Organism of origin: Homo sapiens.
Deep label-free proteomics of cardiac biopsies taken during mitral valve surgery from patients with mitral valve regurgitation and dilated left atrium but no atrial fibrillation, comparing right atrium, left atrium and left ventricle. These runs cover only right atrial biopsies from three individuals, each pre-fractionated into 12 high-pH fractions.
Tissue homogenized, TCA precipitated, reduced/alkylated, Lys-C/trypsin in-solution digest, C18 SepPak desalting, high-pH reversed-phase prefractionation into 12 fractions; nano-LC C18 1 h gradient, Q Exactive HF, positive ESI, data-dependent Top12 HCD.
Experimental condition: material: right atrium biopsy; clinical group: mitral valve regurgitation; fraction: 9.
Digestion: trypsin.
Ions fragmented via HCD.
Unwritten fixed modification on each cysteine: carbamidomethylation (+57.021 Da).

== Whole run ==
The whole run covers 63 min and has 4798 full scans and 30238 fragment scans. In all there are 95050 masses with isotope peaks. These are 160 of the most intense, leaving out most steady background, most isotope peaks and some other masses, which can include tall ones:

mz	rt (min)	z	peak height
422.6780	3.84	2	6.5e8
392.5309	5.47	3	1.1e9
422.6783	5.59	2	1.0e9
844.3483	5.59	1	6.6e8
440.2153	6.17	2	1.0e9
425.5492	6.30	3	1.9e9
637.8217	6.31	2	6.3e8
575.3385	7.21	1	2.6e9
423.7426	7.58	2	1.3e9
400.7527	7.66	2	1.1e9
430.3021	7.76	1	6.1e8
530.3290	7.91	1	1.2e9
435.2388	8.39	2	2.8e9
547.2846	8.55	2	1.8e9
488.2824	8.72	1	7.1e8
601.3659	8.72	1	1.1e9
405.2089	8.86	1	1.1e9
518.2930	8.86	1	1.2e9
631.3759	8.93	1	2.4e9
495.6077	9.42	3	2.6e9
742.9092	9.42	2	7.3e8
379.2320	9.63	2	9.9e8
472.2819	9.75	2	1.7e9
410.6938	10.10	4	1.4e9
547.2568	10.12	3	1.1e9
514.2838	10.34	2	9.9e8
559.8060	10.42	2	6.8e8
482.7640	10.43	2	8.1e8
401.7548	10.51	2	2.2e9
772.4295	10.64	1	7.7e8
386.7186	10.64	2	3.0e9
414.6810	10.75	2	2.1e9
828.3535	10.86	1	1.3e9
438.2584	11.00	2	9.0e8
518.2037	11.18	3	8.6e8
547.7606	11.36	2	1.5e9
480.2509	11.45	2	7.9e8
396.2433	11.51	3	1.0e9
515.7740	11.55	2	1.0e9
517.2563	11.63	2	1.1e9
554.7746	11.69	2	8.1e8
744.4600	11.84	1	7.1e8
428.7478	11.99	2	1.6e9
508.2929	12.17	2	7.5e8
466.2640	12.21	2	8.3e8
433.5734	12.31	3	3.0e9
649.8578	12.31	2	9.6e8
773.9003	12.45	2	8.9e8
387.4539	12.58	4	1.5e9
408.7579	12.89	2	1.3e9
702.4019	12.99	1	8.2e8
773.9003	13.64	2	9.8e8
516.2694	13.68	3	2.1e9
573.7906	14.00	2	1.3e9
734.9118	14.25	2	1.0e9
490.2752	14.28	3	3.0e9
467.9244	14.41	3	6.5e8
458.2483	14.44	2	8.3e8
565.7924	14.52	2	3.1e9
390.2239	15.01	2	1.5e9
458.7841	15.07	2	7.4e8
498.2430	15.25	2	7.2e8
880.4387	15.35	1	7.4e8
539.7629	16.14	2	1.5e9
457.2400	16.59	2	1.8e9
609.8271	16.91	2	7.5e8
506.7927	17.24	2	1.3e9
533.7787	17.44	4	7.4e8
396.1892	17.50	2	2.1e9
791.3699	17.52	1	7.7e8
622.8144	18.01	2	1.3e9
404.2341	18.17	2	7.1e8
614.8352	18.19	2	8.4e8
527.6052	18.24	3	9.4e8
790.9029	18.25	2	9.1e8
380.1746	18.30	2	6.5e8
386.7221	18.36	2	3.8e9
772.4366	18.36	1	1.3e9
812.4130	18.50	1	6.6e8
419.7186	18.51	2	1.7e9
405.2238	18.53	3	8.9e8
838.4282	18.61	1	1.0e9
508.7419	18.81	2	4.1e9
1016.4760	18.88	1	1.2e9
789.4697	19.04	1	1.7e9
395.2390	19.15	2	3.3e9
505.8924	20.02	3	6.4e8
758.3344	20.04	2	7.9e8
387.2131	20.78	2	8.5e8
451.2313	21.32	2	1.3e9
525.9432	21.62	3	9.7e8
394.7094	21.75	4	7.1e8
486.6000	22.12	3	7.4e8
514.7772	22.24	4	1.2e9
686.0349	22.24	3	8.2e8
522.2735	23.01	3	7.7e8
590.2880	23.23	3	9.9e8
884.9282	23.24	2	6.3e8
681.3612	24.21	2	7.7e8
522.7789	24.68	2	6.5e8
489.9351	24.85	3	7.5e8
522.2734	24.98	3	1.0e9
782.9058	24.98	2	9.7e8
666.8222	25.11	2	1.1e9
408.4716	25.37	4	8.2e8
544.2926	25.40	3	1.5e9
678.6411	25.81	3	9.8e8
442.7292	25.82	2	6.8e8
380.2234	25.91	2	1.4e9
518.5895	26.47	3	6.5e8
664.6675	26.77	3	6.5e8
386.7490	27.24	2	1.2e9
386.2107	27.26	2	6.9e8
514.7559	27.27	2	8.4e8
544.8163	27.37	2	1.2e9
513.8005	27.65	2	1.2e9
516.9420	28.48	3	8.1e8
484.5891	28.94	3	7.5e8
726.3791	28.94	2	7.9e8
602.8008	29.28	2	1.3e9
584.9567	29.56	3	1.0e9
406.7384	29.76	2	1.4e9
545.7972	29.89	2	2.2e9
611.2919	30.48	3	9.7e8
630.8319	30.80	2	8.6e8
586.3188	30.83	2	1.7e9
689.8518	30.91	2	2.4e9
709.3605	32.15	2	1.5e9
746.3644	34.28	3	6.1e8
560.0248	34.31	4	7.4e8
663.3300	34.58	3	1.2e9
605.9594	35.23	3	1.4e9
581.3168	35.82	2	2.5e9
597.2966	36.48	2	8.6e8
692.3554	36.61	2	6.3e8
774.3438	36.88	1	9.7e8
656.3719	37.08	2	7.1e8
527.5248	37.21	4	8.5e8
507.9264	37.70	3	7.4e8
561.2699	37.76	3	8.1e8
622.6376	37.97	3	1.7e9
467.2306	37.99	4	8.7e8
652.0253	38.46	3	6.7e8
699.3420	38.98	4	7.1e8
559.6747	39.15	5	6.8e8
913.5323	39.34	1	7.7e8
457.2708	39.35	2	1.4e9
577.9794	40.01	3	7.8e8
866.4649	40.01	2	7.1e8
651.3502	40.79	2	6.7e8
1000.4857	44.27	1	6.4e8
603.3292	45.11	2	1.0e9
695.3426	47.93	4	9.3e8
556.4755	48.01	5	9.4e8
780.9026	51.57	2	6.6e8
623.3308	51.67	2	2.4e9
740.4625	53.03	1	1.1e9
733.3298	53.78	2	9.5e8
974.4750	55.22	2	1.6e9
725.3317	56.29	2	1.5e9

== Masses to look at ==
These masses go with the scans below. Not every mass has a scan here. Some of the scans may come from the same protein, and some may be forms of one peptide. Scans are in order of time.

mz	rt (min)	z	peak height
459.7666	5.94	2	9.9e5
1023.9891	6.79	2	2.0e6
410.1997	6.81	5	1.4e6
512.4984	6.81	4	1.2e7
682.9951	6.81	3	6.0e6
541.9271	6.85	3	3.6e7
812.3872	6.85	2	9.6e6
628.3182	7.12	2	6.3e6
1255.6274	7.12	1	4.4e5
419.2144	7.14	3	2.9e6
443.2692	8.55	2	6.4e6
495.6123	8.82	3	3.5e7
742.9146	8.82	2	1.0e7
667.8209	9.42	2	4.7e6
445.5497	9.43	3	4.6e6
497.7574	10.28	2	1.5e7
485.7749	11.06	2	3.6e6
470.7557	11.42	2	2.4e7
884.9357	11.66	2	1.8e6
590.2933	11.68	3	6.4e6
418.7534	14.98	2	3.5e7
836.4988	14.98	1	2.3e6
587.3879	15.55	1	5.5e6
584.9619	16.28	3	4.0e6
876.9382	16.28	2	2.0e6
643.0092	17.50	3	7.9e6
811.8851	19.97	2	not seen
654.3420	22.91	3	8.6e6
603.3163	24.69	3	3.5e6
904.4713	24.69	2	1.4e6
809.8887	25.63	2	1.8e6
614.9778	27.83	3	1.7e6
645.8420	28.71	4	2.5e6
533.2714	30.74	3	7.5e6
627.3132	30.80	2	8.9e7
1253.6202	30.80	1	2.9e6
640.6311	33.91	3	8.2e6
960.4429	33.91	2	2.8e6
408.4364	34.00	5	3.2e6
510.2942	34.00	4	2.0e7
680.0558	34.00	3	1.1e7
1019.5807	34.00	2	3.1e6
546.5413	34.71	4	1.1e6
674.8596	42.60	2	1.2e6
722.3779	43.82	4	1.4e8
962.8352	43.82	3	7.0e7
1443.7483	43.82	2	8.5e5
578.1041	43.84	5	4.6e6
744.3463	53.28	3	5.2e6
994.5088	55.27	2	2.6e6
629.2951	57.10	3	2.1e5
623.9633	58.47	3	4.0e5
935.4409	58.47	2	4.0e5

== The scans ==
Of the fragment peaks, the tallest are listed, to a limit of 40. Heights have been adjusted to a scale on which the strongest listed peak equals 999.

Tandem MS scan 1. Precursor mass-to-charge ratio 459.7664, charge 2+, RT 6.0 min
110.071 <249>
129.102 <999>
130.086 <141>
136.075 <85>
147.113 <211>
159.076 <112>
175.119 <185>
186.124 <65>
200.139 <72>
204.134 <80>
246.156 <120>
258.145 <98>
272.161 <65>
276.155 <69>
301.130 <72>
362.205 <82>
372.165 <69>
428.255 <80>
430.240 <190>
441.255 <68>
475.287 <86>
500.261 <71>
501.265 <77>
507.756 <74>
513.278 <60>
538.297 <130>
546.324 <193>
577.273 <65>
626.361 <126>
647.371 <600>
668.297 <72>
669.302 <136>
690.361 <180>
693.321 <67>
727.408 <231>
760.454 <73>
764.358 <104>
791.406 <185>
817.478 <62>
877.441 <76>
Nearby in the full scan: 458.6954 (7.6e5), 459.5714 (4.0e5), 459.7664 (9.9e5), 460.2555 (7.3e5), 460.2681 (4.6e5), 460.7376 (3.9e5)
Ion assignments: y_1 147.113, y_2 276.155, y_4 475.287, y_5 546.324, y_6 647.371, y_7 760.454, y_8 817.478, b_2 159.076, b_3 272.161, y_1-H2O 129.102, y_1-NH3 130.086, y_2-H2O 258.145
Likeliest peptide: TGITAAKEK (0.99)

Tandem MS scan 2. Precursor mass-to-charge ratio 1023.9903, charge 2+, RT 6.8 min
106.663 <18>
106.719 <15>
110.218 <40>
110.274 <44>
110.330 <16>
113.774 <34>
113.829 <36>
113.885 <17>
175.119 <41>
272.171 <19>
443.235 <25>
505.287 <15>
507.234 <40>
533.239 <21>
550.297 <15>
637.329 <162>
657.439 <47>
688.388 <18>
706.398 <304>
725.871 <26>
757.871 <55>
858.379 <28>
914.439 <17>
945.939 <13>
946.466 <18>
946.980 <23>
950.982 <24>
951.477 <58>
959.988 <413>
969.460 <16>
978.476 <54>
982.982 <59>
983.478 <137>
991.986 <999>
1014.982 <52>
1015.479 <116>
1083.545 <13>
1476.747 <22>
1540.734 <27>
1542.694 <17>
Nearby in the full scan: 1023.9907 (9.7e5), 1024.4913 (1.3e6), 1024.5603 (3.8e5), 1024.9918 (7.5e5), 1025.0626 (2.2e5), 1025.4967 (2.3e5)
Ion assignments: y_1 175.119, y_4 507.234, y_13^2 757.871, b_4 533.239, b_9 1083.545, b_13 1540.734, y_4-CH4SO 443.235, y_13-CH4SO^2 725.871, b_13-CH4SO 1476.747, precursor-CH4SO^2 991.986, precursor-H2O^2 1014.982, precursor-NH3^2 1015.479
Likeliest peptide: M[+15.9949]KQEPVKPEEGRDM[+15.9949]ANR (0.90)

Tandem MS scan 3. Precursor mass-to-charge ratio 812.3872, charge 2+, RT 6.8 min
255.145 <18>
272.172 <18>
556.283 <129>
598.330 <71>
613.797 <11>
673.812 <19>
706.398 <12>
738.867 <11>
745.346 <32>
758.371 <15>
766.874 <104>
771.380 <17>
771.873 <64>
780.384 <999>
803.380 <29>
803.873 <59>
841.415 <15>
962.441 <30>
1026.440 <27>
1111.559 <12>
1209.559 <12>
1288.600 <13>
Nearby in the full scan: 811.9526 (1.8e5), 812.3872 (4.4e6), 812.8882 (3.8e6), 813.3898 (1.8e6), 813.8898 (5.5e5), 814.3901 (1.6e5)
Ion assignments: y_2 272.172, y_5 598.330, y_7 841.415, y_9 1111.559, y_9^2 556.283, y_10^2 613.797, y_12^2 738.867, b_8 1026.440, y_2-NH3 255.145, y_10-NH3 1209.559, y_11-NH3^2 673.812, b_8-CH4SO 962.441, b_11-CH4SO 1288.600, precursor-CH4SO^2 780.384, precursor-H2O^2 803.380, precursor-NH3^2 803.873
Likeliest peptide: M[+15.9949]LHDNRNEPTQPR (0.99)

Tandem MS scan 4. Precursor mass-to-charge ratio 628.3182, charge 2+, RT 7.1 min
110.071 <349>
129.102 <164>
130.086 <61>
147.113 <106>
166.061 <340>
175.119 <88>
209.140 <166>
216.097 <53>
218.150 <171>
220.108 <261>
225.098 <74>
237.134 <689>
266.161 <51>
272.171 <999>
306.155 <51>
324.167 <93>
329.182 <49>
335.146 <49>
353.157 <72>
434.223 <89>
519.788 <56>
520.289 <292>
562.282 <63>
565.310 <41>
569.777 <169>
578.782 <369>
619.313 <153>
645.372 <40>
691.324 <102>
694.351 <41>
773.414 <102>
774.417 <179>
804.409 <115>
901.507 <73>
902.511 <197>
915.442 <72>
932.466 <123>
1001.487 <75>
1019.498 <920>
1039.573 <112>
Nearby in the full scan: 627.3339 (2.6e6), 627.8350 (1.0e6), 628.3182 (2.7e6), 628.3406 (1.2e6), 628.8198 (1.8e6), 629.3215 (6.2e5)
Ion assignments: y_1 147.113, y_2 218.150, y_4 434.223, y_5 562.282, y_6 691.324, y_7 804.409, y_8 932.466, y_9 1019.498, y_10^2 578.782, b_2 237.134, b_3 324.167, b_5 565.310, b_6 694.351, y_1-H2O 129.102, y_1-NH3 130.086, y_3-H2O 329.182, y_8-NH3 915.442, y_9-H2O 1001.487, y_10-H2O^2 569.777, b_3-H2O 306.155, a_2 209.140, precursor-H2O^2 619.313, SQ internal 216.097, HS internal 225.098, HSQ-H2O internal 335.146, HSQ internal 353.157, H immonium 110.071
Likeliest peptide: VHSQLEQSEAK (0.99)

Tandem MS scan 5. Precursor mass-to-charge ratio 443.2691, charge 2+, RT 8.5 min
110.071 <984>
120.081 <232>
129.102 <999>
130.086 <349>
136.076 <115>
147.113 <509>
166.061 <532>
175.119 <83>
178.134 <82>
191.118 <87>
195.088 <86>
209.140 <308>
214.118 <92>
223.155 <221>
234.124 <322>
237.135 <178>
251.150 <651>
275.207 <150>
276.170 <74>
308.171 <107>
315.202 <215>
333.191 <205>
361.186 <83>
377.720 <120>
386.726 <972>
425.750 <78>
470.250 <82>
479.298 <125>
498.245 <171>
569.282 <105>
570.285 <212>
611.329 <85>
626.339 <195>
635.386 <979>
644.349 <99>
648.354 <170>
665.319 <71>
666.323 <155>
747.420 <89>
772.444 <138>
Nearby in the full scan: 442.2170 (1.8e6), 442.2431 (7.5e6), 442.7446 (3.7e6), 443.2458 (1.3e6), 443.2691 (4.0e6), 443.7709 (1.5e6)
Ion assignments: y_1 147.113, y_2 275.207, y_4 479.298, y_6 635.386, y_7 772.444, y_7^2 386.726, b_2 251.150, b_3 308.171, b_6 611.329, y_1-H2O 129.102, y_1-NH3 130.086, a_2 223.155, HG internal 195.088, GVG internal 214.118, FK internal 276.170, GFK internal 333.191, GVGF internal 361.186, H immonium 110.071, F immonium 120.081
Likeliest peptide: IHGVGFKK (0.99)

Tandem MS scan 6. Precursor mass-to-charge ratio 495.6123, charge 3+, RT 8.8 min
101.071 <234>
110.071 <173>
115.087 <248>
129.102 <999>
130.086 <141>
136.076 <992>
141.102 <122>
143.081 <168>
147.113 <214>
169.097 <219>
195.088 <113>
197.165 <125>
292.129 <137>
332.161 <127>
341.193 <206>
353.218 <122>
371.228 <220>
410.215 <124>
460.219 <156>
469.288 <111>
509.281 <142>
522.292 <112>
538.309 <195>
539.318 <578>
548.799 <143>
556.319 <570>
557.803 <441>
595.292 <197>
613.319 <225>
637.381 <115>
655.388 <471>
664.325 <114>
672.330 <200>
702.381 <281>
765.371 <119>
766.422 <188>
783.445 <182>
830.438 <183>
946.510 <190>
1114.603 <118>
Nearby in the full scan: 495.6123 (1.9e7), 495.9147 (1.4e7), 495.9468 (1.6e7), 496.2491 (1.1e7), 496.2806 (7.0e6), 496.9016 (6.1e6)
Ion assignments: y_1 147.113, y_3 341.193, y_4 469.288, y_5 556.319, y_6 655.388, y_7 783.445, y_8 946.510, y_9^2 509.281, y_10 1114.603, y_10^2 557.803, b_3 371.228, b_5 539.318, b_6 702.381, b_7 830.438, y_1-H2O 129.102, y_1-NH3 130.086, y_5-H2O 538.309, y_6-H2O 637.381, y_7-NH3 766.422, y_10-H2O^2 548.799, y_11-H2O^2 613.319, b_3-H2O 353.218, b_5-NH3 522.292, PA-CO internal 141.102, PA internal 169.097, GH internal 195.088, YQ internal 292.129, PAY internal 332.161, SKGH internal 410.215, PAYQ internal 460.219, Q immonium 101.071, H immonium 110.071, Y immonium 136.076
Likeliest peptide: KLEPAYQVSKGHK (0.99)

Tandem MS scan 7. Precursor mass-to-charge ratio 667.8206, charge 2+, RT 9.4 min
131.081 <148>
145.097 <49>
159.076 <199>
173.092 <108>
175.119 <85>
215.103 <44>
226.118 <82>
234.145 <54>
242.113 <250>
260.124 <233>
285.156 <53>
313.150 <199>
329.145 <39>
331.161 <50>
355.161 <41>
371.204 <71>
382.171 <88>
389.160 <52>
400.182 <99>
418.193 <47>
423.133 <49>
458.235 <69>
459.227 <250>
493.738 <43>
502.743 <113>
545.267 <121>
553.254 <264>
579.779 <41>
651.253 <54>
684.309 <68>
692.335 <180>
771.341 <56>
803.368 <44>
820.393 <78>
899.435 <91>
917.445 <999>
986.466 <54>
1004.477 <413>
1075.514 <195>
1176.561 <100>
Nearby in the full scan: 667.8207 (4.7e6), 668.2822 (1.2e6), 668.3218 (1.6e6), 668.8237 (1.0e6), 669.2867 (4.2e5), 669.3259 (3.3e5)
Ion assignments: y_2 234.145, y_3 371.204, y_4 458.235, y_5 545.267, y_6 692.335, y_7 820.393, y_8 917.445, y_8^2 459.227, y_9 1004.477, y_9^2 502.743, y_10 1075.514, y_11 1176.561, b_2 159.076, b_3 260.124, b_4 331.161, b_5 418.193, y_7-NH3 803.368, y_8-H2O 899.435, y_9-H2O 986.466, y_9-H2O^2 493.738, y_11-H2O^2 579.779, b_3-H2O 242.113, b_4-H2O 313.150, b_5-H2O 400.182, a_2 131.081, AT-CO internal 145.097, AT internal 173.092, PQ internal 226.118, PQFSSH internal 684.309
Likeliest peptide: SATASPQFSSHSK (0.99)

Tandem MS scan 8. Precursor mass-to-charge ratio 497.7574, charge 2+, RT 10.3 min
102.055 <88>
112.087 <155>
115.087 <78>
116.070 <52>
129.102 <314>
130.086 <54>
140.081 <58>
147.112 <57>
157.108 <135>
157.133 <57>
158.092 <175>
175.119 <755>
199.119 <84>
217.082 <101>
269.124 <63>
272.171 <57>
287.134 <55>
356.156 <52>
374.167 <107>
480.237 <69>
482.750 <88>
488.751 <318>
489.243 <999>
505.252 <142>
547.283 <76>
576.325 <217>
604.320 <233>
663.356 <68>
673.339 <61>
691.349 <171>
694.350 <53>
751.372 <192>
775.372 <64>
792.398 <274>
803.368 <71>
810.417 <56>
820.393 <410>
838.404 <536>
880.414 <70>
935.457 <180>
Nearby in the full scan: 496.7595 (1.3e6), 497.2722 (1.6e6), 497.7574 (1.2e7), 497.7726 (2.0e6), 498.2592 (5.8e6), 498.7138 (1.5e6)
Ion assignments: y_1 175.119, y_5 547.283, y_6 694.350, y_7 751.372, y_8 838.404, b_5 505.252, b_6 604.320, b_7 691.349, b_8 820.393, y_1-H2O 157.108, y_1-NH3 158.092, y_2-NH3 287.134, y_3-NH3 374.167, b_7-H2O 673.339, b_8-NH3 803.368, a_6 576.325, a_7 663.356, a_8 792.398, precursor-H2O^2 488.751, precursor-NH3^2 489.243, SE internal 217.082, E immonium 102.055, R-NH3 immonium 112.087
Likeliest peptide: RSGFGVSER (0.99)

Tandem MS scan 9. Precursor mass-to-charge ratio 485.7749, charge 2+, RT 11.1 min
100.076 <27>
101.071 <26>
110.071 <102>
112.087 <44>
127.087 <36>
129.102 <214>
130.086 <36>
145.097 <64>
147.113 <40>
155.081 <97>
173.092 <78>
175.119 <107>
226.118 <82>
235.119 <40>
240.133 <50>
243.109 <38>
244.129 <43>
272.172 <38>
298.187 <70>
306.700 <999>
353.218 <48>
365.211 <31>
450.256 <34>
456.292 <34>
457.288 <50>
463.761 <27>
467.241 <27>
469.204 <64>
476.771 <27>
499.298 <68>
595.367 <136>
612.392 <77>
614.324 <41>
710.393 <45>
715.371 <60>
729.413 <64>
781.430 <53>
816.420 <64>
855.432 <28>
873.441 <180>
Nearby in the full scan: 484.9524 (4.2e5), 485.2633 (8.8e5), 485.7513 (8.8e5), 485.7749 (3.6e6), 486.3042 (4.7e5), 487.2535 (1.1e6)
Ion assignments: y_1 175.119, y_5 612.392, y_5^2 306.700, y_8^2 450.256, b_2 173.092, b_3 244.129, y_5-NH3 595.367, y_5-NH3^2 298.187, y_6-NH3 710.393, y_7-NH3 781.430, b_2-H2O 155.081, b_3-H2O 226.118, a_2 145.097, precursor-H2O^2 476.771, R-NH3 immonium 112.087
Likeliest peptide: ATADPLRAR (0.99)

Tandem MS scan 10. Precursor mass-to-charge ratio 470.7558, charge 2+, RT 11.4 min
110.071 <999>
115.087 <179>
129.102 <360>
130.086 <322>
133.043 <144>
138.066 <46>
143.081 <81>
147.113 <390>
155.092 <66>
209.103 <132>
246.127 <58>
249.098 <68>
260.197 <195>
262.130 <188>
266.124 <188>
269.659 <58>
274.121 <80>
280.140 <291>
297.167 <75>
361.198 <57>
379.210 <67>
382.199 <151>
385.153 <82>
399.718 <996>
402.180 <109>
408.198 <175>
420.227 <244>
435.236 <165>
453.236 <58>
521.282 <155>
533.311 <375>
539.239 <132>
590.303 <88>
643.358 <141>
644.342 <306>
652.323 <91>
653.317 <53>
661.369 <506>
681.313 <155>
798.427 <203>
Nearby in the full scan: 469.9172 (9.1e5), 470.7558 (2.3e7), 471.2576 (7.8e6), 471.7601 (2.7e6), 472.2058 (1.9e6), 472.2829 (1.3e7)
Ion assignments: y_1 147.113, y_2 260.197, y_3 420.227, y_4 533.311, y_5 661.369, y_6 798.427, y_6^2 399.718, y_7^2 435.236, b_2 143.081, b_3 280.140, b_4 408.198, b_5 521.282, b_6 681.313, y_1-H2O 129.102, y_1-NH3 130.086, y_5-NH3 644.342, b_3-H2O 262.130, a_2 115.087, a_6 653.317, AH internal 209.103, LC-CO internal 246.127, HQ internal 266.124, LC internal 274.121, HQL internal 379.210, QLC internal 402.180, HQLC internal 539.239, H immonium 110.071, C(cam) immonium 133.043
Likeliest peptide: AAHQLCLK (0.99)

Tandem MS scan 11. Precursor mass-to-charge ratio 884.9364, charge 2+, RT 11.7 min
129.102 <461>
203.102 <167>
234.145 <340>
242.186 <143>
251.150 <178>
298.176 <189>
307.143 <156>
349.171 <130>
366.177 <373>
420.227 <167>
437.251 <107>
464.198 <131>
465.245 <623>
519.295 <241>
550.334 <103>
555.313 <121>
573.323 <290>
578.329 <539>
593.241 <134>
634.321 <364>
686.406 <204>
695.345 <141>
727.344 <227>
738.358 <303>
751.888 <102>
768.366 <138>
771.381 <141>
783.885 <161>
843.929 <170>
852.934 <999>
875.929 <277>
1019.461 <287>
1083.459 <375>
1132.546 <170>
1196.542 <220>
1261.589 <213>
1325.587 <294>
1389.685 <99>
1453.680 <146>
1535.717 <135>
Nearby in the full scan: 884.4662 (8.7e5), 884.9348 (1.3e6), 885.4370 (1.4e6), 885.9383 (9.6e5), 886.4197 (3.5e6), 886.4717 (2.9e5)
Ion assignments: y_2 234.145, y_3 349.171, y_4 464.198, y_5 593.241, y_9 1083.459, y_10 1196.542, y_11 1325.587, y_12 1453.680, y_12^2 727.344, y_13^2 783.885, b_2 203.102, b_5 573.323, b_6 686.406, b_13 1535.717, b_13^2 768.366, y_1-H2O 129.102, y_9-CH4SO 1019.461, y_10-CH4SO 1132.546, y_11-CH4SO 1261.589, y_12-CH4SO 1389.685, y_12-CH4SO^2 695.345, y_13-CH4SO^2 751.888, b_3-H2O 298.176, b_5-H2O 555.313, precursor-CH4SO^2 852.934, precursor-H2O^2 875.929
Likeliest peptide: TTIKEISM[+15.9949]QKEDDSK (0.99)

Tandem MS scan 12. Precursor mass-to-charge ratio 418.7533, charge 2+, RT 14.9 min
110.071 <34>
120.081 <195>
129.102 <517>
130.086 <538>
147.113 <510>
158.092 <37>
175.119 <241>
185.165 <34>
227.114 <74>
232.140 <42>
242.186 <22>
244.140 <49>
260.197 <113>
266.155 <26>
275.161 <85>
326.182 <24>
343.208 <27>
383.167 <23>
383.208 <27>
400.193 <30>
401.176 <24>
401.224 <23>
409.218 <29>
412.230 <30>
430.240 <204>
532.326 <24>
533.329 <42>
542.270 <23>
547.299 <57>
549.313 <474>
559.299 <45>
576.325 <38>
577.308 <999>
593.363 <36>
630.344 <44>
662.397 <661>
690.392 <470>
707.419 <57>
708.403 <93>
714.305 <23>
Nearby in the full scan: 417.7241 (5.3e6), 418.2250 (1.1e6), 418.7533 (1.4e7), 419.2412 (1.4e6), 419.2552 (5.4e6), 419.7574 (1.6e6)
Ion assignments: y_1 147.113, y_2 260.197, y_5 593.363, b_2 244.140, b_3 343.208, b_4 430.240, b_5 577.308, b_6 690.392, y_1-H2O 129.102, y_1-NH3 130.086, y_2-H2O 242.186, b_2-NH3 227.114, b_3-NH3 326.182, b_4-H2O 412.230, b_5-H2O 559.299, a_5 549.313, a_6 662.397, F immonium 120.081
Likeliest peptide: SRVSFLK (0.99)

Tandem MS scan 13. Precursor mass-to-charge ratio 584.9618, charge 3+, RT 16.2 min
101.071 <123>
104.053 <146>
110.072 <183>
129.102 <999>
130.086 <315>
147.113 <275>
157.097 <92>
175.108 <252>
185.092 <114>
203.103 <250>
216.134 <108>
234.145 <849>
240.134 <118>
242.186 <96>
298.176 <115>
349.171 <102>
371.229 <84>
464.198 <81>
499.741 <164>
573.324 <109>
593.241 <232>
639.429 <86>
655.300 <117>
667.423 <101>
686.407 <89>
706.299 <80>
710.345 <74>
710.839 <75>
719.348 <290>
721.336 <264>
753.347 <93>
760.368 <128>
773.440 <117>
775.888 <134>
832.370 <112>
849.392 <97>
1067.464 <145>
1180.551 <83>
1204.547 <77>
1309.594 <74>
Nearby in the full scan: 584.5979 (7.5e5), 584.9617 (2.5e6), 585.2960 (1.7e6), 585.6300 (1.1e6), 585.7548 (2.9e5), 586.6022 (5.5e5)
Compared with scan 11, this peptide measures about 15.99 Da lighter. Shared peaks include that scan's b_2, b_5, b_6, y_2, y_3, y_4 and y_5. Shifted by that mass, divided by the ion's charge: that scan's b_13^2 to 760.368, y_9 to 1067.464, y_10 to 1180.551, y_11 to 1309.594, y_12^2 to 719.348.
Ion assignments: y_1 147.113, y_2 234.145, y_3 349.171, y_4 464.198, y_5 593.241, y_6 721.336, y_7 849.392, y_9 1067.464, y_10 1180.551, y_11 1309.594, y_11^2 655.300, y_12^2 719.348, y_13^2 775.888, b_2 203.103, b_5 573.324, b_6 686.407, b_7 773.440, b_13^2 760.368, y_1-H2O 129.102, y_1-NH3 130.086, y_2-H2O 216.134, y_7-NH3 832.370, y_12-H2O^2 710.345, y_12-NH3^2 710.839, b_2-H2O 185.092, b_3-H2O 298.176, a_2 175.108, IK internal 242.186, IKE internal 371.229, Q immonium 101.071, M immonium 104.053
Likeliest peptide: TTIKEISMQKEDDSK (0.99)

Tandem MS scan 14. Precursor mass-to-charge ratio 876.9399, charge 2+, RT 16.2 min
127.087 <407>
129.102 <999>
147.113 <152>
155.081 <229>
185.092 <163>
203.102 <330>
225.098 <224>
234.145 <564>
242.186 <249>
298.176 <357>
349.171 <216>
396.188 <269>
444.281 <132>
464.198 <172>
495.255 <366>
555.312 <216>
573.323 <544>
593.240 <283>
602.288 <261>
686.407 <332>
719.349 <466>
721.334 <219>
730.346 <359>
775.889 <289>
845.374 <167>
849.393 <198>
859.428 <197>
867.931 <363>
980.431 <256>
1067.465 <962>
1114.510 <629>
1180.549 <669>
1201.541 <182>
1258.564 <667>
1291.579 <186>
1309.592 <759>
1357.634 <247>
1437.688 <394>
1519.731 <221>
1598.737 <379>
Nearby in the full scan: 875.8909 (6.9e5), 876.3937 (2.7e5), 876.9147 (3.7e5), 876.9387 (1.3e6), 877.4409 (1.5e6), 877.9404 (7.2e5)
Same neutral mass as scan 13, in a different charge state and at about the same time. Shared peaks include that scan's y_5, y_6, y_7, y_9, y_10, y_11, y_12^2 and y_13^2.
Ion assignments: y_1 147.113, y_2 234.145, y_3 349.171, y_4 464.198, y_5 593.240, y_6 721.334, y_7 849.393, y_8 980.431, y_9 1067.465, y_10 1180.549, y_11 1309.592, y_12 1437.688, y_12^2 719.349, y_13^2 775.889, b_2 203.102, b_4 444.281, b_5 573.323, b_6 686.407, b_13 1519.731, y_1-H2O 129.102, y_11-H2O 1291.579, b_2-H2O 185.092, b_3-H2O 298.176, b_5-H2O 555.312, precursor-H2O^2 867.931, IK internal 242.186
Likeliest peptide: TTIKEISMQKEDDSK (0.99)

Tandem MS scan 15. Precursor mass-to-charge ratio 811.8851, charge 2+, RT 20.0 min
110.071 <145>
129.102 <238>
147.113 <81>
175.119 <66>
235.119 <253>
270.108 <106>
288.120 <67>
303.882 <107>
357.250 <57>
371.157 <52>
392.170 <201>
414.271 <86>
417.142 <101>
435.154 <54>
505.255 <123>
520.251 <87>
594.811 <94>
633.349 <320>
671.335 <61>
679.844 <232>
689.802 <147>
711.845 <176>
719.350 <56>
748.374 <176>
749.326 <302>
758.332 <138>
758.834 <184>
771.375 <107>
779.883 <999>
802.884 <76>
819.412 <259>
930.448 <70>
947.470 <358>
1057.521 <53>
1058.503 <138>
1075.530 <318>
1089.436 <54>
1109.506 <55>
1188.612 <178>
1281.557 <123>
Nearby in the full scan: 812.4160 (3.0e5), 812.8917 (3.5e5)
Ion assignments: y_1 175.119, y_3 392.170, y_4 505.255, y_5 633.349, y_6 748.374, y_7 819.412, y_8 947.470, y_9 1075.530, y_10 1188.612, y_10^2 594.811, y_12^2 711.845, b_3 288.120, b_4 435.154, y_8-NH3 930.448, y_9-H2O 1057.521, y_9-NH3 1058.503, y_12-CH4SO^2 679.844, b_3-H2O 270.108, b_4-CH4SO 371.157, b_4-H2O 417.142, precursor-CH4SO^2 779.883, precursor-H2O^2 802.884
Likeliest peptide: AESM[+15.9949]LQQADKLGCR (0.99)

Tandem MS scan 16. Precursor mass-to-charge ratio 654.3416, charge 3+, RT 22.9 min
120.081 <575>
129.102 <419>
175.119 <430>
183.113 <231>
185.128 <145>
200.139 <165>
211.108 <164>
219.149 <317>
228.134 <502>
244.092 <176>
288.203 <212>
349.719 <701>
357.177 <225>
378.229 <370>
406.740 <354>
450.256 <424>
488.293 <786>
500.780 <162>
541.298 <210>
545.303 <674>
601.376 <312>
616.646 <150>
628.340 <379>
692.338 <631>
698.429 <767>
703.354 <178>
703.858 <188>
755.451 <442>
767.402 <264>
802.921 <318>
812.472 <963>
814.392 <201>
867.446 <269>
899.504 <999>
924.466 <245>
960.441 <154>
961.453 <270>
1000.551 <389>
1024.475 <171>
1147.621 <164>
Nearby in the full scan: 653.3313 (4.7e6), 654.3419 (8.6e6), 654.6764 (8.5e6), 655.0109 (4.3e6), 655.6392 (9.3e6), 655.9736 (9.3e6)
Ion assignments: y_1 175.119, y_4 488.293, y_5 601.376, y_6 698.429, y_6^2 349.719, y_7 755.451, y_7^2 378.229, y_8 812.472, y_8^2 406.740, y_9 899.504, y_9^2 450.256, y_10 1000.551, y_10^2 500.780, y_11 1147.621, y_13^2 703.354, y_14^2 767.402, y_15^2 802.921, y_16^2 867.446, y_17^2 924.466, y_17^3 616.646, b_2 228.134, b_3 357.177, b_7 814.392, b_8 961.453, b_2-NH3 211.108, a_2 200.139, NE internal 244.092, F immonium 120.081, y_13^2 M+1 703.858
Likeliest peptide: LNEAKEEFTSGGPLGQKR (0.99)

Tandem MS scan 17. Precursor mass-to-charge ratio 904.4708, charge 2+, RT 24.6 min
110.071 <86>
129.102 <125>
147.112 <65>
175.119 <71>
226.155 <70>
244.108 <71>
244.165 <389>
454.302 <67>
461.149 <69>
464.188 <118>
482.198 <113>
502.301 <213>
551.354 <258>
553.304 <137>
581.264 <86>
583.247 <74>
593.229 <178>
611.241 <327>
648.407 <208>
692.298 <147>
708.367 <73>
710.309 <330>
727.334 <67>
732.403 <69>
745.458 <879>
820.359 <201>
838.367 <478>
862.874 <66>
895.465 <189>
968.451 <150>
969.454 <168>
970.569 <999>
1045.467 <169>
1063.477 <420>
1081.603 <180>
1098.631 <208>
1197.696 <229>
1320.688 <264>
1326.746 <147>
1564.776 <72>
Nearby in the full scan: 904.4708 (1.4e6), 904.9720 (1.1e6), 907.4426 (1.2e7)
Ion assignments: y_1 147.112, y_2 244.165, y_4 454.302, y_5 551.354, y_6 648.407, y_7 745.458, y_10 970.569, y_11 1098.631, y_12 1197.696, y_13 1326.746, y_14^2 732.403, b_4 482.198, b_5 611.241, b_6 710.309, b_7 838.367, b_10 1063.477, b_15 1564.776, y_1-H2O 129.102, y_2-H2O 226.155, y_11-NH3 1081.603, b_4-H2O 464.188, b_5-H2O 593.229, b_6-H2O 692.298, b_7-H2O 820.359, b_10-H2O 1045.467, a_5 583.247, precursor-H2O^2 895.465, PPPPL internal 502.301, H immonium 110.071
Likeliest peptide: EQSHEVQPGAPPPPLPK (0.99)

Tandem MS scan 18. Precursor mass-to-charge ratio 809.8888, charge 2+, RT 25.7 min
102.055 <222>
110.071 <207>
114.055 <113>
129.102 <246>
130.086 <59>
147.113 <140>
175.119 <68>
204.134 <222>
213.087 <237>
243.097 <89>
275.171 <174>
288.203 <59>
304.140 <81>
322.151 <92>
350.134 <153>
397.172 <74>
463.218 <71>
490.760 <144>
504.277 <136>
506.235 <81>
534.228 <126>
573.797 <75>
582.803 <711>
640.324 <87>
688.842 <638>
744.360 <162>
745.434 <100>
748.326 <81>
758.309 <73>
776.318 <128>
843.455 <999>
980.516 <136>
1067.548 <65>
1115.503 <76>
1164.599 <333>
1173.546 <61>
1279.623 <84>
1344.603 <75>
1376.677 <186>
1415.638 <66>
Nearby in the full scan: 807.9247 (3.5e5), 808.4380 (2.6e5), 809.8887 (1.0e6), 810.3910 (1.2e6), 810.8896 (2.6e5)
Ion assignments: y_1 147.113, y_2 204.134, y_3 275.171, y_5 504.277, y_8 843.455, y_9 980.516, y_9^2 490.760, y_10 1067.548, y_11 1164.599, y_11^2 582.803, y_12 1279.623, y_13 1376.677, y_13^2 688.842, b_1 114.055, b_2 243.097, b_7 776.318, b_10 1115.503, b_12 1344.603, b_13 1415.638, y_1-H2O 129.102, y_1-NH3 130.086, y_11-H2O^2 573.797, y_14-H2O^2 744.360, b_7-H2O 758.309, a_7 748.326, PD internal 213.087, PSH-H2O internal 304.140, PSH internal 322.151, PDPS internal 397.172, PDPSH internal 534.228, E immonium 102.055, H immonium 110.071
Likeliest peptide: [+42.0106]-AEPDPSHPLETQAGK (0.99)

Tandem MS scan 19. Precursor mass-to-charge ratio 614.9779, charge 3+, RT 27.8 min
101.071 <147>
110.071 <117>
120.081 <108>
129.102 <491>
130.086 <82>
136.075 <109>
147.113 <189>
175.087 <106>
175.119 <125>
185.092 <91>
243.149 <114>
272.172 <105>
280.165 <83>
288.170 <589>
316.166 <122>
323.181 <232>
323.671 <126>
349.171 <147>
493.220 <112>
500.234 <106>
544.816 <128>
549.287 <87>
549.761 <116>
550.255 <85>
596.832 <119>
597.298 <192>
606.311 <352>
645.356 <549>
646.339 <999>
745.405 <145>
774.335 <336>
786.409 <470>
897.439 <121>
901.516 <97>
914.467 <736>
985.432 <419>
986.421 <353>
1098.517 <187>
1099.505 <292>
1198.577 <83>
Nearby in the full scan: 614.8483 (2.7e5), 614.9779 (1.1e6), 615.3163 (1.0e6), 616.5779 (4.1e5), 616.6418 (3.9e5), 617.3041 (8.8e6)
Ion assignments: y_1 147.113, y_3 349.171, y_3^2 175.087, y_5 549.287, y_6 646.339, y_6^2 323.671, y_7 745.405, b_8 774.335, b_10 985.432, b_10^2 493.220, b_11 1098.517, b_11^2 549.761, y_1-H2O 129.102, y_1-NH3 130.086, a_2 101.071, PSISN[+0.9840] internal 500.234
Likeliest peptide: GASGTREDPNLVPSISN[+0.9840]K (0.90)

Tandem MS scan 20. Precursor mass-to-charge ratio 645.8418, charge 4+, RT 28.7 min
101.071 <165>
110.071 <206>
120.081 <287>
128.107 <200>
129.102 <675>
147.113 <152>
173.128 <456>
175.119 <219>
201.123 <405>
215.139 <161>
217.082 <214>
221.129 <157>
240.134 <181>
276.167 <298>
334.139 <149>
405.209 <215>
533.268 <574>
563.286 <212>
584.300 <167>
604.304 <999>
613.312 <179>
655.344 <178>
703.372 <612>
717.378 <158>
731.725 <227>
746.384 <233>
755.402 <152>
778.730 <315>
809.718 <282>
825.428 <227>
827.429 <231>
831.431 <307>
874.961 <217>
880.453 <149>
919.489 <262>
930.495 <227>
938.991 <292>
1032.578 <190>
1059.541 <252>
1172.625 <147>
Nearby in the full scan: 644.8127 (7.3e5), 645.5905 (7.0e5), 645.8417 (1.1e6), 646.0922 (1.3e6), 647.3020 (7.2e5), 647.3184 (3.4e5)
Ion assignments: y_1 175.119, y_2 276.167, y_3 405.209, y_4 533.268, y_5 604.304, y_6 703.372, y_7 831.431, y_8 930.495, y_9 1059.541, y_10 1172.625, y_11^2 655.344, y_19^3 731.725, y_20^3 755.402, y_22^3 827.429, b_2 201.123, b_15^2 825.428, b_16^2 874.961, b_17^2 938.991, a_2 173.128, TD internal 217.082, Q immonium 101.071, H immonium 110.071
Likeliest peptide: VTDAPNKSEISKHIEVQVAQETR via the M+1 peak (0.99)

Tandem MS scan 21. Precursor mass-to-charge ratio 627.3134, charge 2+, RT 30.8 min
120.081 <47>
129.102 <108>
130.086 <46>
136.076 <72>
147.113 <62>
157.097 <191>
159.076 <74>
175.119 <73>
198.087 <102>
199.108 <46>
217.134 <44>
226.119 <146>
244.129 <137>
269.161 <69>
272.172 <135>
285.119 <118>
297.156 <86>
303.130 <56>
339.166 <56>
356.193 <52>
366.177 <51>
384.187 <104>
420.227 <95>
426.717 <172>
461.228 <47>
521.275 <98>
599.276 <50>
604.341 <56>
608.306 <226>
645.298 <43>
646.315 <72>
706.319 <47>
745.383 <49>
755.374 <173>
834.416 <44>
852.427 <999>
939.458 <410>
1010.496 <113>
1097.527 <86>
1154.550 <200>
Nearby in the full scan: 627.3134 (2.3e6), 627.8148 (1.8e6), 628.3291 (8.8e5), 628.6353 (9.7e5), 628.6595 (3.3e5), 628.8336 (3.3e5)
Ion assignments: y_1 147.113, y_3 420.227, y_4 521.275, y_5 608.306, y_6 755.374, y_7 852.427, y_7^2 426.717, y_8 939.458, y_9 1010.496, y_10 1097.527, y_11 1154.550, b_2 157.097, b_3 244.129, b_7 646.315, y_1-NH3 130.086, y_7-H2O 834.416, y_8-H2O^2 461.228, b_3-H2O 226.119, b_4-H2O 297.156, b_5-H2O 384.187, a_2 129.102, SA internal 159.076, GSAS internal 303.130, PFSTCL internal 706.319, F immonium 120.081
Likeliest peptide: VGSASPFSTCLK (0.99)

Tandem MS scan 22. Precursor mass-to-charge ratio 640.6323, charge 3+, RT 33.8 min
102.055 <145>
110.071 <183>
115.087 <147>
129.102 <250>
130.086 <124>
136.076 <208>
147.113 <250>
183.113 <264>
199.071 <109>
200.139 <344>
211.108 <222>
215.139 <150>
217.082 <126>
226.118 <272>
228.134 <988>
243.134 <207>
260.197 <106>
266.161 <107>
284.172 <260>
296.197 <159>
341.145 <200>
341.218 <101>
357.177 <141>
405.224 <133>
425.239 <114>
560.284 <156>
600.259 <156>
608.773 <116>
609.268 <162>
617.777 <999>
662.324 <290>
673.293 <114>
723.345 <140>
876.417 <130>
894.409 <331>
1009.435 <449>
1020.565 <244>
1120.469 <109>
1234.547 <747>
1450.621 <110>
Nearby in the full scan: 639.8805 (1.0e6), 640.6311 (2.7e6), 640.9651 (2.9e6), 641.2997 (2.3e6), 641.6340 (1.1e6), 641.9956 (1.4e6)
Ion assignments: y_1 147.113, y_2 284.172, y_4 560.284, y_5 723.345, y_7 894.409, y_8 1009.435, y_10 1234.547, y_10^2 617.777, y_12 1450.621, b_2 228.134, b_3 341.218, y_1-H2O 129.102, y_1-NH3 130.086, y_2-H2O 266.161, y_9-NH3 1120.469, y_10-H2O^2 608.773, y_10-NH3^2 609.268, y_11-H2O^2 673.293, b_2-NH3 211.108, a_2 200.139, ES-H2O internal 199.071, LE-CO internal 215.139, ES internal 217.082, PQ internal 226.118, LE internal 243.134, PQD internal 341.145, NLE internal 357.177, E immonium 102.055, H immonium 110.071, Y immonium 136.076
Likeliest peptide: INLESEPQDGNYFEHK (0.99)

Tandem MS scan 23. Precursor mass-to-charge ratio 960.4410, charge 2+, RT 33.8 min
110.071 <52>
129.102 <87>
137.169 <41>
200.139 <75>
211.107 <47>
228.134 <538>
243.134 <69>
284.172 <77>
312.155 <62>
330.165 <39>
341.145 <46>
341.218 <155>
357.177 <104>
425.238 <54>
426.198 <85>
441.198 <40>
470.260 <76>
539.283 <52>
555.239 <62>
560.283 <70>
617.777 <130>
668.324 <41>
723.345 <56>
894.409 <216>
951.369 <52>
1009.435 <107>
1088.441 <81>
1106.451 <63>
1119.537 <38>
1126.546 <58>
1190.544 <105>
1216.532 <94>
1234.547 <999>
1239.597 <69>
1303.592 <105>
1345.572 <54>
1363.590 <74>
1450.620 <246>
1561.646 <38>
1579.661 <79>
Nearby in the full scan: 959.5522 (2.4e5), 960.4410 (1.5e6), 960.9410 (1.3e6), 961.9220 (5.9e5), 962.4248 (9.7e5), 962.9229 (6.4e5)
Same neutral mass as scan 22, in a different charge state and at about the same time. Recurring here: that scan's y_2, y_4, y_5, y_7, y_8, y_10, y_10^2 and y_12.
Ion assignments: y_2 284.172, y_4 560.283, y_5 723.345, y_7 894.409, y_8 1009.435, y_10 1234.547, y_10^2 617.777, y_11 1363.590, y_12 1450.620, y_13 1579.661, b_2 228.134, b_3 341.218, b_4 470.260, y_1-H2O 129.102, y_10-H2O 1216.532, y_11-H2O 1345.572, y_13-H2O 1561.646, b_2-NH3 211.107, b_5-H2O 539.283, b_6-H2O 668.324, a_2 200.139, LE internal 243.134, LES-H2O internal 312.155, LES internal 330.165, PQD internal 341.145, NLE internal 357.177, H immonium 110.071
Likeliest peptide: INLESEPQDGNYFEHK (0.99)

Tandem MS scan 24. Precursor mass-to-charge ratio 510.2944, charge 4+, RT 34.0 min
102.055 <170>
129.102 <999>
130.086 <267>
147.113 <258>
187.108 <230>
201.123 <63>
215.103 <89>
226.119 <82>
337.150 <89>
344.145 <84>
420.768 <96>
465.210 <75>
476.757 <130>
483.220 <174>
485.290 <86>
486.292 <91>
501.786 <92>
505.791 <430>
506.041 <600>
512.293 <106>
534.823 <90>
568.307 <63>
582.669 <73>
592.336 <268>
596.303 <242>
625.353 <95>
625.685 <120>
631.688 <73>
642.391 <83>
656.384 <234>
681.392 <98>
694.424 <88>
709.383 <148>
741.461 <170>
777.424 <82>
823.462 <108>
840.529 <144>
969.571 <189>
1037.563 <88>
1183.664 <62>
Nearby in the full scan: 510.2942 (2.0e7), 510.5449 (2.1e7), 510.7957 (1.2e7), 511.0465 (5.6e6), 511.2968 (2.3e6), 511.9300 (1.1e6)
Ion assignments: y_1 147.113, y_4 486.292, y_5 642.391, y_6 741.461, y_7 840.529, y_7^2 420.768, y_8 969.571, y_8^2 485.290, y_9^2 534.823, y_10 1183.664, y_10^2 592.336, y_11^2 656.384, y_1-H2O 129.102, y_1-NH3 130.086, b_4-H2O 483.220, b_5-H2O 596.303, b_6-H2O 709.383, b_8-H2O^2 476.757, a_1 102.055, precursor-H2O^4 505.791, precursor-NH3^4 506.041, DV-CO internal 187.108, DV internal 215.103, DVE internal 344.145
Likeliest peptide: ENKELLKDVEVVRPLEK (0.99)

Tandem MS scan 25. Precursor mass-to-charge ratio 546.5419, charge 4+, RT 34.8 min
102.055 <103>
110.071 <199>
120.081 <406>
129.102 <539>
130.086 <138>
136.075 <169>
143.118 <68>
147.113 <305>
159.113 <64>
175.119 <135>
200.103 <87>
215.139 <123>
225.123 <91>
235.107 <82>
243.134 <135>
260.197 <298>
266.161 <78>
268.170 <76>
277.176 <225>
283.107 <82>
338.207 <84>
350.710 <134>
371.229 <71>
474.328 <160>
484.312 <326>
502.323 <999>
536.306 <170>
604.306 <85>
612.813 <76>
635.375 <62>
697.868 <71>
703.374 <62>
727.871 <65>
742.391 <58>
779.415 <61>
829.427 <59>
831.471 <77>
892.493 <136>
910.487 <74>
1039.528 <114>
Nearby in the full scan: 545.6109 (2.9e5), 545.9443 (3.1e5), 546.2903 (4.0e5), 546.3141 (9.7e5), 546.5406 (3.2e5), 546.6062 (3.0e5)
Ion assignments: y_1 147.113, y_2 260.197, y_4 536.306, y_5 635.375, y_8 910.487, y_9 1039.528, y_13^2 727.871, b_2 266.161, y_1-H2O 129.102, y_1-NH3 130.086, y_3-H2O 371.229, E immonium 102.055, H immonium 110.071, F immonium 120.081
Likeliest peptide: HKTTIFTDAKESSTVFELK via the M+1 peak (0.90)

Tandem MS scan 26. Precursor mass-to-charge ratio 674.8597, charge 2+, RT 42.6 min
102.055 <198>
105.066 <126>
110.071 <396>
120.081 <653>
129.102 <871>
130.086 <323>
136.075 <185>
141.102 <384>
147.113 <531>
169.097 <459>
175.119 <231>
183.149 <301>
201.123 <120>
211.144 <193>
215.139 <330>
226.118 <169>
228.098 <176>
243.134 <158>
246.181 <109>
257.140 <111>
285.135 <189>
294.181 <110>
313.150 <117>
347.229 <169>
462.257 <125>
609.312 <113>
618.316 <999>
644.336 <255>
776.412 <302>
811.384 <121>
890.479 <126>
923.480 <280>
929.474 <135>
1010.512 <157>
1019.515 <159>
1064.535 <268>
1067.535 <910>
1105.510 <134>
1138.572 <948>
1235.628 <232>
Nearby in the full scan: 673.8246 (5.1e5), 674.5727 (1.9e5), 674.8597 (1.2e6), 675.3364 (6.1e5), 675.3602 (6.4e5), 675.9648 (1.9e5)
Ion assignments: y_1 147.113, y_3 347.229, y_4 462.257, y_7 776.412, y_8 923.480, y_9 1010.512, y_10 1067.535, y_11 1138.572, y_12 1235.628, y_12^2 618.316, b_2 211.144, y_1-H2O 129.102, y_1-NH3 130.086, y_12-H2O^2 609.312, a_2 183.149, PA-CO internal 141.102, PA internal 169.097, SL internal 201.123, PAG internal 226.118, PAGS internal 313.150, F immonium 120.081
Likeliest peptide: IPAGSFSNLDSLK (0.99)

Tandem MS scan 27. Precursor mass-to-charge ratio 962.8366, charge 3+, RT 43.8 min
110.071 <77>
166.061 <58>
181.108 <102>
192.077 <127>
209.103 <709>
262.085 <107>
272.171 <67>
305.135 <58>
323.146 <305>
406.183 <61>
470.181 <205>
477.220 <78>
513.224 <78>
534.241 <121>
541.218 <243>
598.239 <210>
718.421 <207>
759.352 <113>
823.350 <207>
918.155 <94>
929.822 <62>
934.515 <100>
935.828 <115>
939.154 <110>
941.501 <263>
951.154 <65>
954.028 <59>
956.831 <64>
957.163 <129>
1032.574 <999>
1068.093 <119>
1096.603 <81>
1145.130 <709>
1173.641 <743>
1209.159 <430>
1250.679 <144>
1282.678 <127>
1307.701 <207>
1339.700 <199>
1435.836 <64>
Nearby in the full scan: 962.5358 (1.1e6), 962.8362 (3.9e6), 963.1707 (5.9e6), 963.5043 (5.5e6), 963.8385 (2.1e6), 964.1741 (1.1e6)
Ion assignments: y_2 272.171, y_12 1435.836, y_12^2 718.421, y_16^2 934.515, y_18^2 1032.574, y_19^2 1068.093, y_20^2 1096.603, y_21^2 1145.130, y_22^2 1173.641, y_23^2 1209.159, y_24^2 1282.678, y_25^2 1339.700, y_26^3 939.154, b_2 209.103, b_3 323.146, b_4 470.181, b_5 541.218, b_6 598.239, b_9 823.350, y_24-CH4SO^2 1250.679, y_25-CH4SO^2 1307.701, b_3-H2O 305.135, b_4-CH4SO 406.183, b_5-CH4SO 477.220, b_6-CH4SO 534.241, b_9-CH4SO 759.352, a_2 181.108, a_5 513.224, precursor-CH4SO^3 941.501, precursor-H2O^3 956.831, precursor-NH3^3 957.163, NM[+15.9949] internal 262.085, H immonium 110.071
Likeliest peptide: AHNM[+15.9949]AGPGAPVTTTEPVTVQEILQRPR (0.90)

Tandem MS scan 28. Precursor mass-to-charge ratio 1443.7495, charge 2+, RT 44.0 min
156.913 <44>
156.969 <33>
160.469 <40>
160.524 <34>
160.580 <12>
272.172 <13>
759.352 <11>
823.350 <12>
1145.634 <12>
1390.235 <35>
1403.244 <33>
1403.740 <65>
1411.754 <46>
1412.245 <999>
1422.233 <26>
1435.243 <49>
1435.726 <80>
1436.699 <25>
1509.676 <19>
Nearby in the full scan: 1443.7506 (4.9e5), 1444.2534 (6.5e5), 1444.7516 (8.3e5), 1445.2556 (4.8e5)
Ion assignments: y_2 272.172, b_9 823.350, b_9-CH4SO 759.352, precursor-CH4SO^2 1411.754, precursor-NH3^2 1435.243
Likeliest peptide: AHNM[+15.9949]AGPGAPVTTTEPVTVQEILQRPR (0.60)

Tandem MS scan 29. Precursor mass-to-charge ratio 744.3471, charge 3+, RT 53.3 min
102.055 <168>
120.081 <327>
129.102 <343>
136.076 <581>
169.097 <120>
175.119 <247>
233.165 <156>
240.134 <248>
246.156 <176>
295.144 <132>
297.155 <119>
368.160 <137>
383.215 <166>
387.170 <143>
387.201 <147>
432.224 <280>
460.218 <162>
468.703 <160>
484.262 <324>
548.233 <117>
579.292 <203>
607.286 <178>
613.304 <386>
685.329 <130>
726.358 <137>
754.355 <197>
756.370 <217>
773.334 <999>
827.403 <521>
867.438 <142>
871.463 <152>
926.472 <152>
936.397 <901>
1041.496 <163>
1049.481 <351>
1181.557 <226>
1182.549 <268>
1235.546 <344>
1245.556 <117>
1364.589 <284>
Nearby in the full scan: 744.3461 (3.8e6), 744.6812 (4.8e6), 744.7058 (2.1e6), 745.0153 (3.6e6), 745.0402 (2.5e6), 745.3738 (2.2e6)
Ion assignments: y_1 175.119, y_2 246.156, y_3 383.215, y_4 484.262, y_5 613.304, y_6 773.334, y_6^2 387.170, y_7 936.397, y_7^2 468.703, y_8 1049.481, y_10 1235.546, y_11 1364.589, b_2 240.134, b_3 297.155, b_4 460.218, b_5 607.286, b_6 754.355, b_7 867.438, b_10 1182.549, b_5-H2O^2 295.144, a_4 432.224, a_5 579.292, a_6 726.358, GYF internal 368.160, E immonium 102.055, F immonium 120.081, Y immonium 136.076
Likeliest peptide: [-17.0265]-QKGYFFIEGELYCETHAR (0.99)

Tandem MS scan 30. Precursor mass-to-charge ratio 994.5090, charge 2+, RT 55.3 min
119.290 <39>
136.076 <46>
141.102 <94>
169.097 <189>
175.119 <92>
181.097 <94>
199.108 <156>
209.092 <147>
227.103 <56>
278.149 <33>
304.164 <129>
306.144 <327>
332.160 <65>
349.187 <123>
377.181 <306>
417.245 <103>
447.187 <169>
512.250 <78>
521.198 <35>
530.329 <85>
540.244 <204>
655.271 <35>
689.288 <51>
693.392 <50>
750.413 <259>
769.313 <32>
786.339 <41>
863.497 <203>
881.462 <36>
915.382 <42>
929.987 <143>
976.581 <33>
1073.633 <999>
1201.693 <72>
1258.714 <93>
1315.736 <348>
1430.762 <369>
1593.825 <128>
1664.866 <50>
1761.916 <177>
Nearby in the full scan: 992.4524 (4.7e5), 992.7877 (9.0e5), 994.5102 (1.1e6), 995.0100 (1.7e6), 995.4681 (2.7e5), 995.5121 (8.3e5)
Ion assignments: y_1 175.119, y_2 304.164, y_3 417.245, y_4 530.329, y_5 693.392, y_6 750.413, y_7 863.497, y_8 976.581, y_9 1073.633, y_10 1201.693, y_11 1258.714, y_12 1315.736, y_13 1430.762, y_14 1593.825, y_15 1664.866, y_16 1761.916, y_16^2 881.462, y_17^2 929.987, b_2 227.103, b_9 915.382, b_2-H2O 209.092, b_3-H2O 306.144, b_4-H2O 377.181, b_5-H2O 540.244, b_6-H2O 655.271, b_8-H2O 769.313, a_2 199.108, PA-CO internal 141.102, PA internal 169.097, PAY internal 332.160, PAYD internal 447.187, Y immonium 136.076
Likeliest peptide: EPPAYDGGQPILGYILER (0.99)

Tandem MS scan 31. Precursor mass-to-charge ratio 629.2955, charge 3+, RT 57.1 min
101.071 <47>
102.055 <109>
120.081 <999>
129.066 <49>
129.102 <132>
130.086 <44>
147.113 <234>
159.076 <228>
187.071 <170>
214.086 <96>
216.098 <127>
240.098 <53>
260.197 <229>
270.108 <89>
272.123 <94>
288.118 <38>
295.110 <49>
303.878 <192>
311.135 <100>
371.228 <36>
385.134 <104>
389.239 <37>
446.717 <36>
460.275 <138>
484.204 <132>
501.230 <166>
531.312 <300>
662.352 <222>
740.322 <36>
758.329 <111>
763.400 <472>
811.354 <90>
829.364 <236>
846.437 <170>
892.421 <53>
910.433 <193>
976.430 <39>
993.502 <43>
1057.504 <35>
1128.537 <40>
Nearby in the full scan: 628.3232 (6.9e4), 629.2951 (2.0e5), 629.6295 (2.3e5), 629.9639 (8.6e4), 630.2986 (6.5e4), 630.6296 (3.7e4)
Ion assignments: y_1 147.113, y_2 260.197, y_3 389.239, y_4 460.275, y_5 531.312, y_6 662.352, y_7 763.400, y_8 910.433, y_9 1057.504, y_10 1128.537, b_2 187.071, b_3 288.118, b_5 501.230, b_7 758.329, b_8 829.364, b_9 976.430, y_1-H2O 129.102, y_1-NH3 130.086, y_3-H2O 371.228, y_8-CH4SO 846.437, y_8-H2O 892.421, y_8-H2O^2 446.717, y_9-CH4SO 993.502, b_3-H2O 270.108, b_4-NH3 385.134, b_5-NH3 484.204, b_7-H2O 740.322, b_8-H2O 811.354, a_2 159.076, TN internal 216.098, AAE internal 272.123, FM[+15.9949] internal 295.110, Q immonium 101.071, E immonium 102.055, F immonium 120.081
Likeliest peptide: N[+0.9840]ATNVEQAFM[+15.9949]TMAAEIK (0.98)

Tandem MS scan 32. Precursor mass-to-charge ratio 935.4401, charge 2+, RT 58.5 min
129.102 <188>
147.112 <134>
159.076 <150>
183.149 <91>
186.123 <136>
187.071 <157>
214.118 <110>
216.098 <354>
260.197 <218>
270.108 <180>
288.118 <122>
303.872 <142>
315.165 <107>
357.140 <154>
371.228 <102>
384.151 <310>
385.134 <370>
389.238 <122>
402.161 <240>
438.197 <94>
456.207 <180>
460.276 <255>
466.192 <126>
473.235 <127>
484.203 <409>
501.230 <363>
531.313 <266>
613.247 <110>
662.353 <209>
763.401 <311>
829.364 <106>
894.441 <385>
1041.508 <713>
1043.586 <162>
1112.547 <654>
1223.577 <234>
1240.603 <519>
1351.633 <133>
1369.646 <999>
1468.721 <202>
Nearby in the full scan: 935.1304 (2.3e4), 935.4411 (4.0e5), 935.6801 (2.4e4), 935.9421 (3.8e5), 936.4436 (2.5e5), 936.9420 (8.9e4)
Against scan 31, this peptide measures about 16.00 Da lighter. Recurring here: that scan's b_8, y_1, y_2, y_3, y_4, y_5, y_6 and y_7. Shifted by that mass: scan 31's y_8 to 894.441, y_9 to 1041.508, y_10 to 1112.547.
Ion assignments: y_1 147.112, y_2 260.197, y_3 389.238, y_4 460.276, y_5 531.313, y_6 662.353, y_7 763.401, y_8 894.441, y_9 1041.508, y_10 1112.547, y_11 1240.603, y_12 1369.646, y_13 1468.721, b_2 187.071, b_3 288.118, b_4 402.161, b_5 501.230, b_8 829.364, y_1-H2O 129.102, y_3-H2O 371.228, y_11-NH3 1223.577, y_12-H2O 1351.633, b_3-H2O 270.108, b_4-H2O 384.151, b_4-NH3 385.134, b_5-NH3 484.203, b_6-NH3 613.247, a_2 159.076, a_5 473.235, NV-CO internal 186.123, NV internal 214.118, TN internal 216.098, TNV internal 315.165
Likeliest peptide: N[+0.9840]ATNVEQAFMTMAAEIK (0.95)

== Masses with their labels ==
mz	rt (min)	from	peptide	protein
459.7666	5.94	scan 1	TGITAAKEK	CPT2
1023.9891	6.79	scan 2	M[+15.9949]KQEPVKPEEGRDM[+15.9949]ANR	RHOA
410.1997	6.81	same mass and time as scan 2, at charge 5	M[+15.9949]KQEPVKPEEGRDM[+15.9949]ANR	RHOA
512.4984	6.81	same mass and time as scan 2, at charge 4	M[+15.9949]KQEPVKPEEGRDM[+15.9949]ANR	RHOA
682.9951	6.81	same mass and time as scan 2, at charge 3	M[+15.9949]KQEPVKPEEGRDM[+15.9949]ANR	RHOA
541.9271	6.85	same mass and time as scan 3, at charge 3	M[+15.9949]LHDNRNEPTQPR	PDLIM3
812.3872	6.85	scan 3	M[+15.9949]LHDNRNEPTQPR	PDLIM3
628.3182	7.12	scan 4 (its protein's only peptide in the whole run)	VHSQLEQSEAK	MYO18B (rests on one peptide)
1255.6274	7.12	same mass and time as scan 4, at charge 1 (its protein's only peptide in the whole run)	VHSQLEQSEAK	MYO18B (rests on one peptide)
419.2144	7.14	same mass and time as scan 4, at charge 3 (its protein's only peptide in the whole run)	VHSQLEQSEAK	MYO18B (rests on one peptide)
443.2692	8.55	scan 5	IHGVGFKK	RPL31
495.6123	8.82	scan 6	KLEPAYQVSKGHK	MYBPC3
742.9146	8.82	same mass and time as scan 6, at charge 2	KLEPAYQVSKGHK	MYBPC3
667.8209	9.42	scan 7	SATASPQFSSHSK	SORBS1
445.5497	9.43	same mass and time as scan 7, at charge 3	SATASPQFSSHSK	SORBS1
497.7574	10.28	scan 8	RSGFGVSER	JPH2
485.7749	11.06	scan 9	ATADPLRAR	SORBS1
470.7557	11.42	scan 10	AAHQLCLK	PDLIM3
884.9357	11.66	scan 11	TTIKEISM[+15.9949]QKEDDSK	DSP
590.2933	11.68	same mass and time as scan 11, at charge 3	TTIKEISM[+15.9949]QKEDDSK	DSP
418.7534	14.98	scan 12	SRVSFLK	JPH2
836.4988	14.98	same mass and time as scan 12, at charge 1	SRVSFLK	JPH2
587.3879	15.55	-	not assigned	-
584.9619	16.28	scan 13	TTIKEISMQKEDDSK	DSP
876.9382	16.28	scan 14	TTIKEISMQKEDDSK	DSP
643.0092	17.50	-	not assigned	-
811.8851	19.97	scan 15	AESM[+15.9949]LQQADKLGCR	PLS3
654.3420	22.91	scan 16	LNEAKEEFTSGGPLGQKR	PAFAH1B1
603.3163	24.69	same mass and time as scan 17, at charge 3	EQSHEVQPGAPPPPLPK	TACC2
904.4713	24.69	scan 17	EQSHEVQPGAPPPPLPK	TACC2
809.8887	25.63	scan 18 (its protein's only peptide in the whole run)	[+42.0106]-AEPDPSHPLETQAGK	SIRT2 (rests on one peptide)
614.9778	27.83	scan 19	GASGTREDPNLVPSISN[+0.9840]K	COX5B
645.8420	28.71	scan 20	VTDAPNKSEISKHIEVQVAQETR via the M+1 peak	SPAG9 (or a close relative)
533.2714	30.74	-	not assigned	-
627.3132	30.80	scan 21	VGSASPFSTCLK	SGCA
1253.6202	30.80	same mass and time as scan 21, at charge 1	VGSASPFSTCLK	SGCA
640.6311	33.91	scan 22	INLESEPQDGNYFEHK	PDLIM3
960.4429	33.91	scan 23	INLESEPQDGNYFEHK	PDLIM3
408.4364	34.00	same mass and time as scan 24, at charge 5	ENKELLKDVEVVRPLEK	NES
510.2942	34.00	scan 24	ENKELLKDVEVVRPLEK	NES
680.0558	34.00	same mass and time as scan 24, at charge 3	ENKELLKDVEVVRPLEK	NES
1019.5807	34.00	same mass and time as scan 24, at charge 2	ENKELLKDVEVVRPLEK	NES
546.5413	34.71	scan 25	HKTTIFTDAKESSTVFELK via the M+1 peak	ELOB
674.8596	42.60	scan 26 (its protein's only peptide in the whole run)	IPAGSFSNLDSLK	PXDNL (rests on one peptide)
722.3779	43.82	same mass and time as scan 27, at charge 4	AHNM[+15.9949]AGPGAPVTTTEPVTVQEILQRPR	MYBPC3
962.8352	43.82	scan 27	AHNM[+15.9949]AGPGAPVTTTEPVTVQEILQRPR	MYBPC3
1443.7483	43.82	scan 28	AHNM[+15.9949]AGPGAPVTTTEPVTVQEILQRPR (uncertain)	MYBPC3, if the peptide is right
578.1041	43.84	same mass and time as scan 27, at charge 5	AHNM[+15.9949]AGPGAPVTTTEPVTVQEILQRPR	MYBPC3
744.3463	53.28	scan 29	[-17.0265]-QKGYFFIEGELYCETHAR	PDLIM3
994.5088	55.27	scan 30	EPPAYDGGQPILGYILER	MYBPC3
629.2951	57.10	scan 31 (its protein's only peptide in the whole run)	N[+0.9840]ATNVEQAFM[+15.9949]TMAAEIK	RAB1B (or a close relative) (rests on one peptide)
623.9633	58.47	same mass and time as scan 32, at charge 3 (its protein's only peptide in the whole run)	N[+0.9840]ATNVEQAFMTMAAEIK	RAB1B (or a close relative) (rests on one peptide)
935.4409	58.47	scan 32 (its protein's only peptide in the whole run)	N[+0.9840]ATNVEQAFMTMAAEIK	RAB1B (or a close relative) (rests on one peptide)

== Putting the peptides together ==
- Scans 3, 10, 22, 23 and 29: 4 peptides of PDZ and LIM domain protein 3 (PDLIM3, Q53GG5). These scans cover residues 72-79, 103-118, 236-248 and 329-346 of its 364 residues.
- Scans 6, 27 and 30: 3 peptides of Myosin-binding protein C, cardiac-type (MYBPC3, Q14896). These scans cover residues 368-380, 793-810 and 946-972 of its 1274 residues. Scan 28 may belong here too.
- Scans 7 and 9: 2 peptides of Sorbin and SH3 domain-containing protein 1 (SORBS1, Q9BX66). These scans cover residues 26-34 and 949-961 of its 1292 residues.
- Scans 8 and 12: 2 peptides of Junctophilin-2 (JPH2, Q9BR39). These scans cover residues 244-250 and 300-308 of its 696 residues.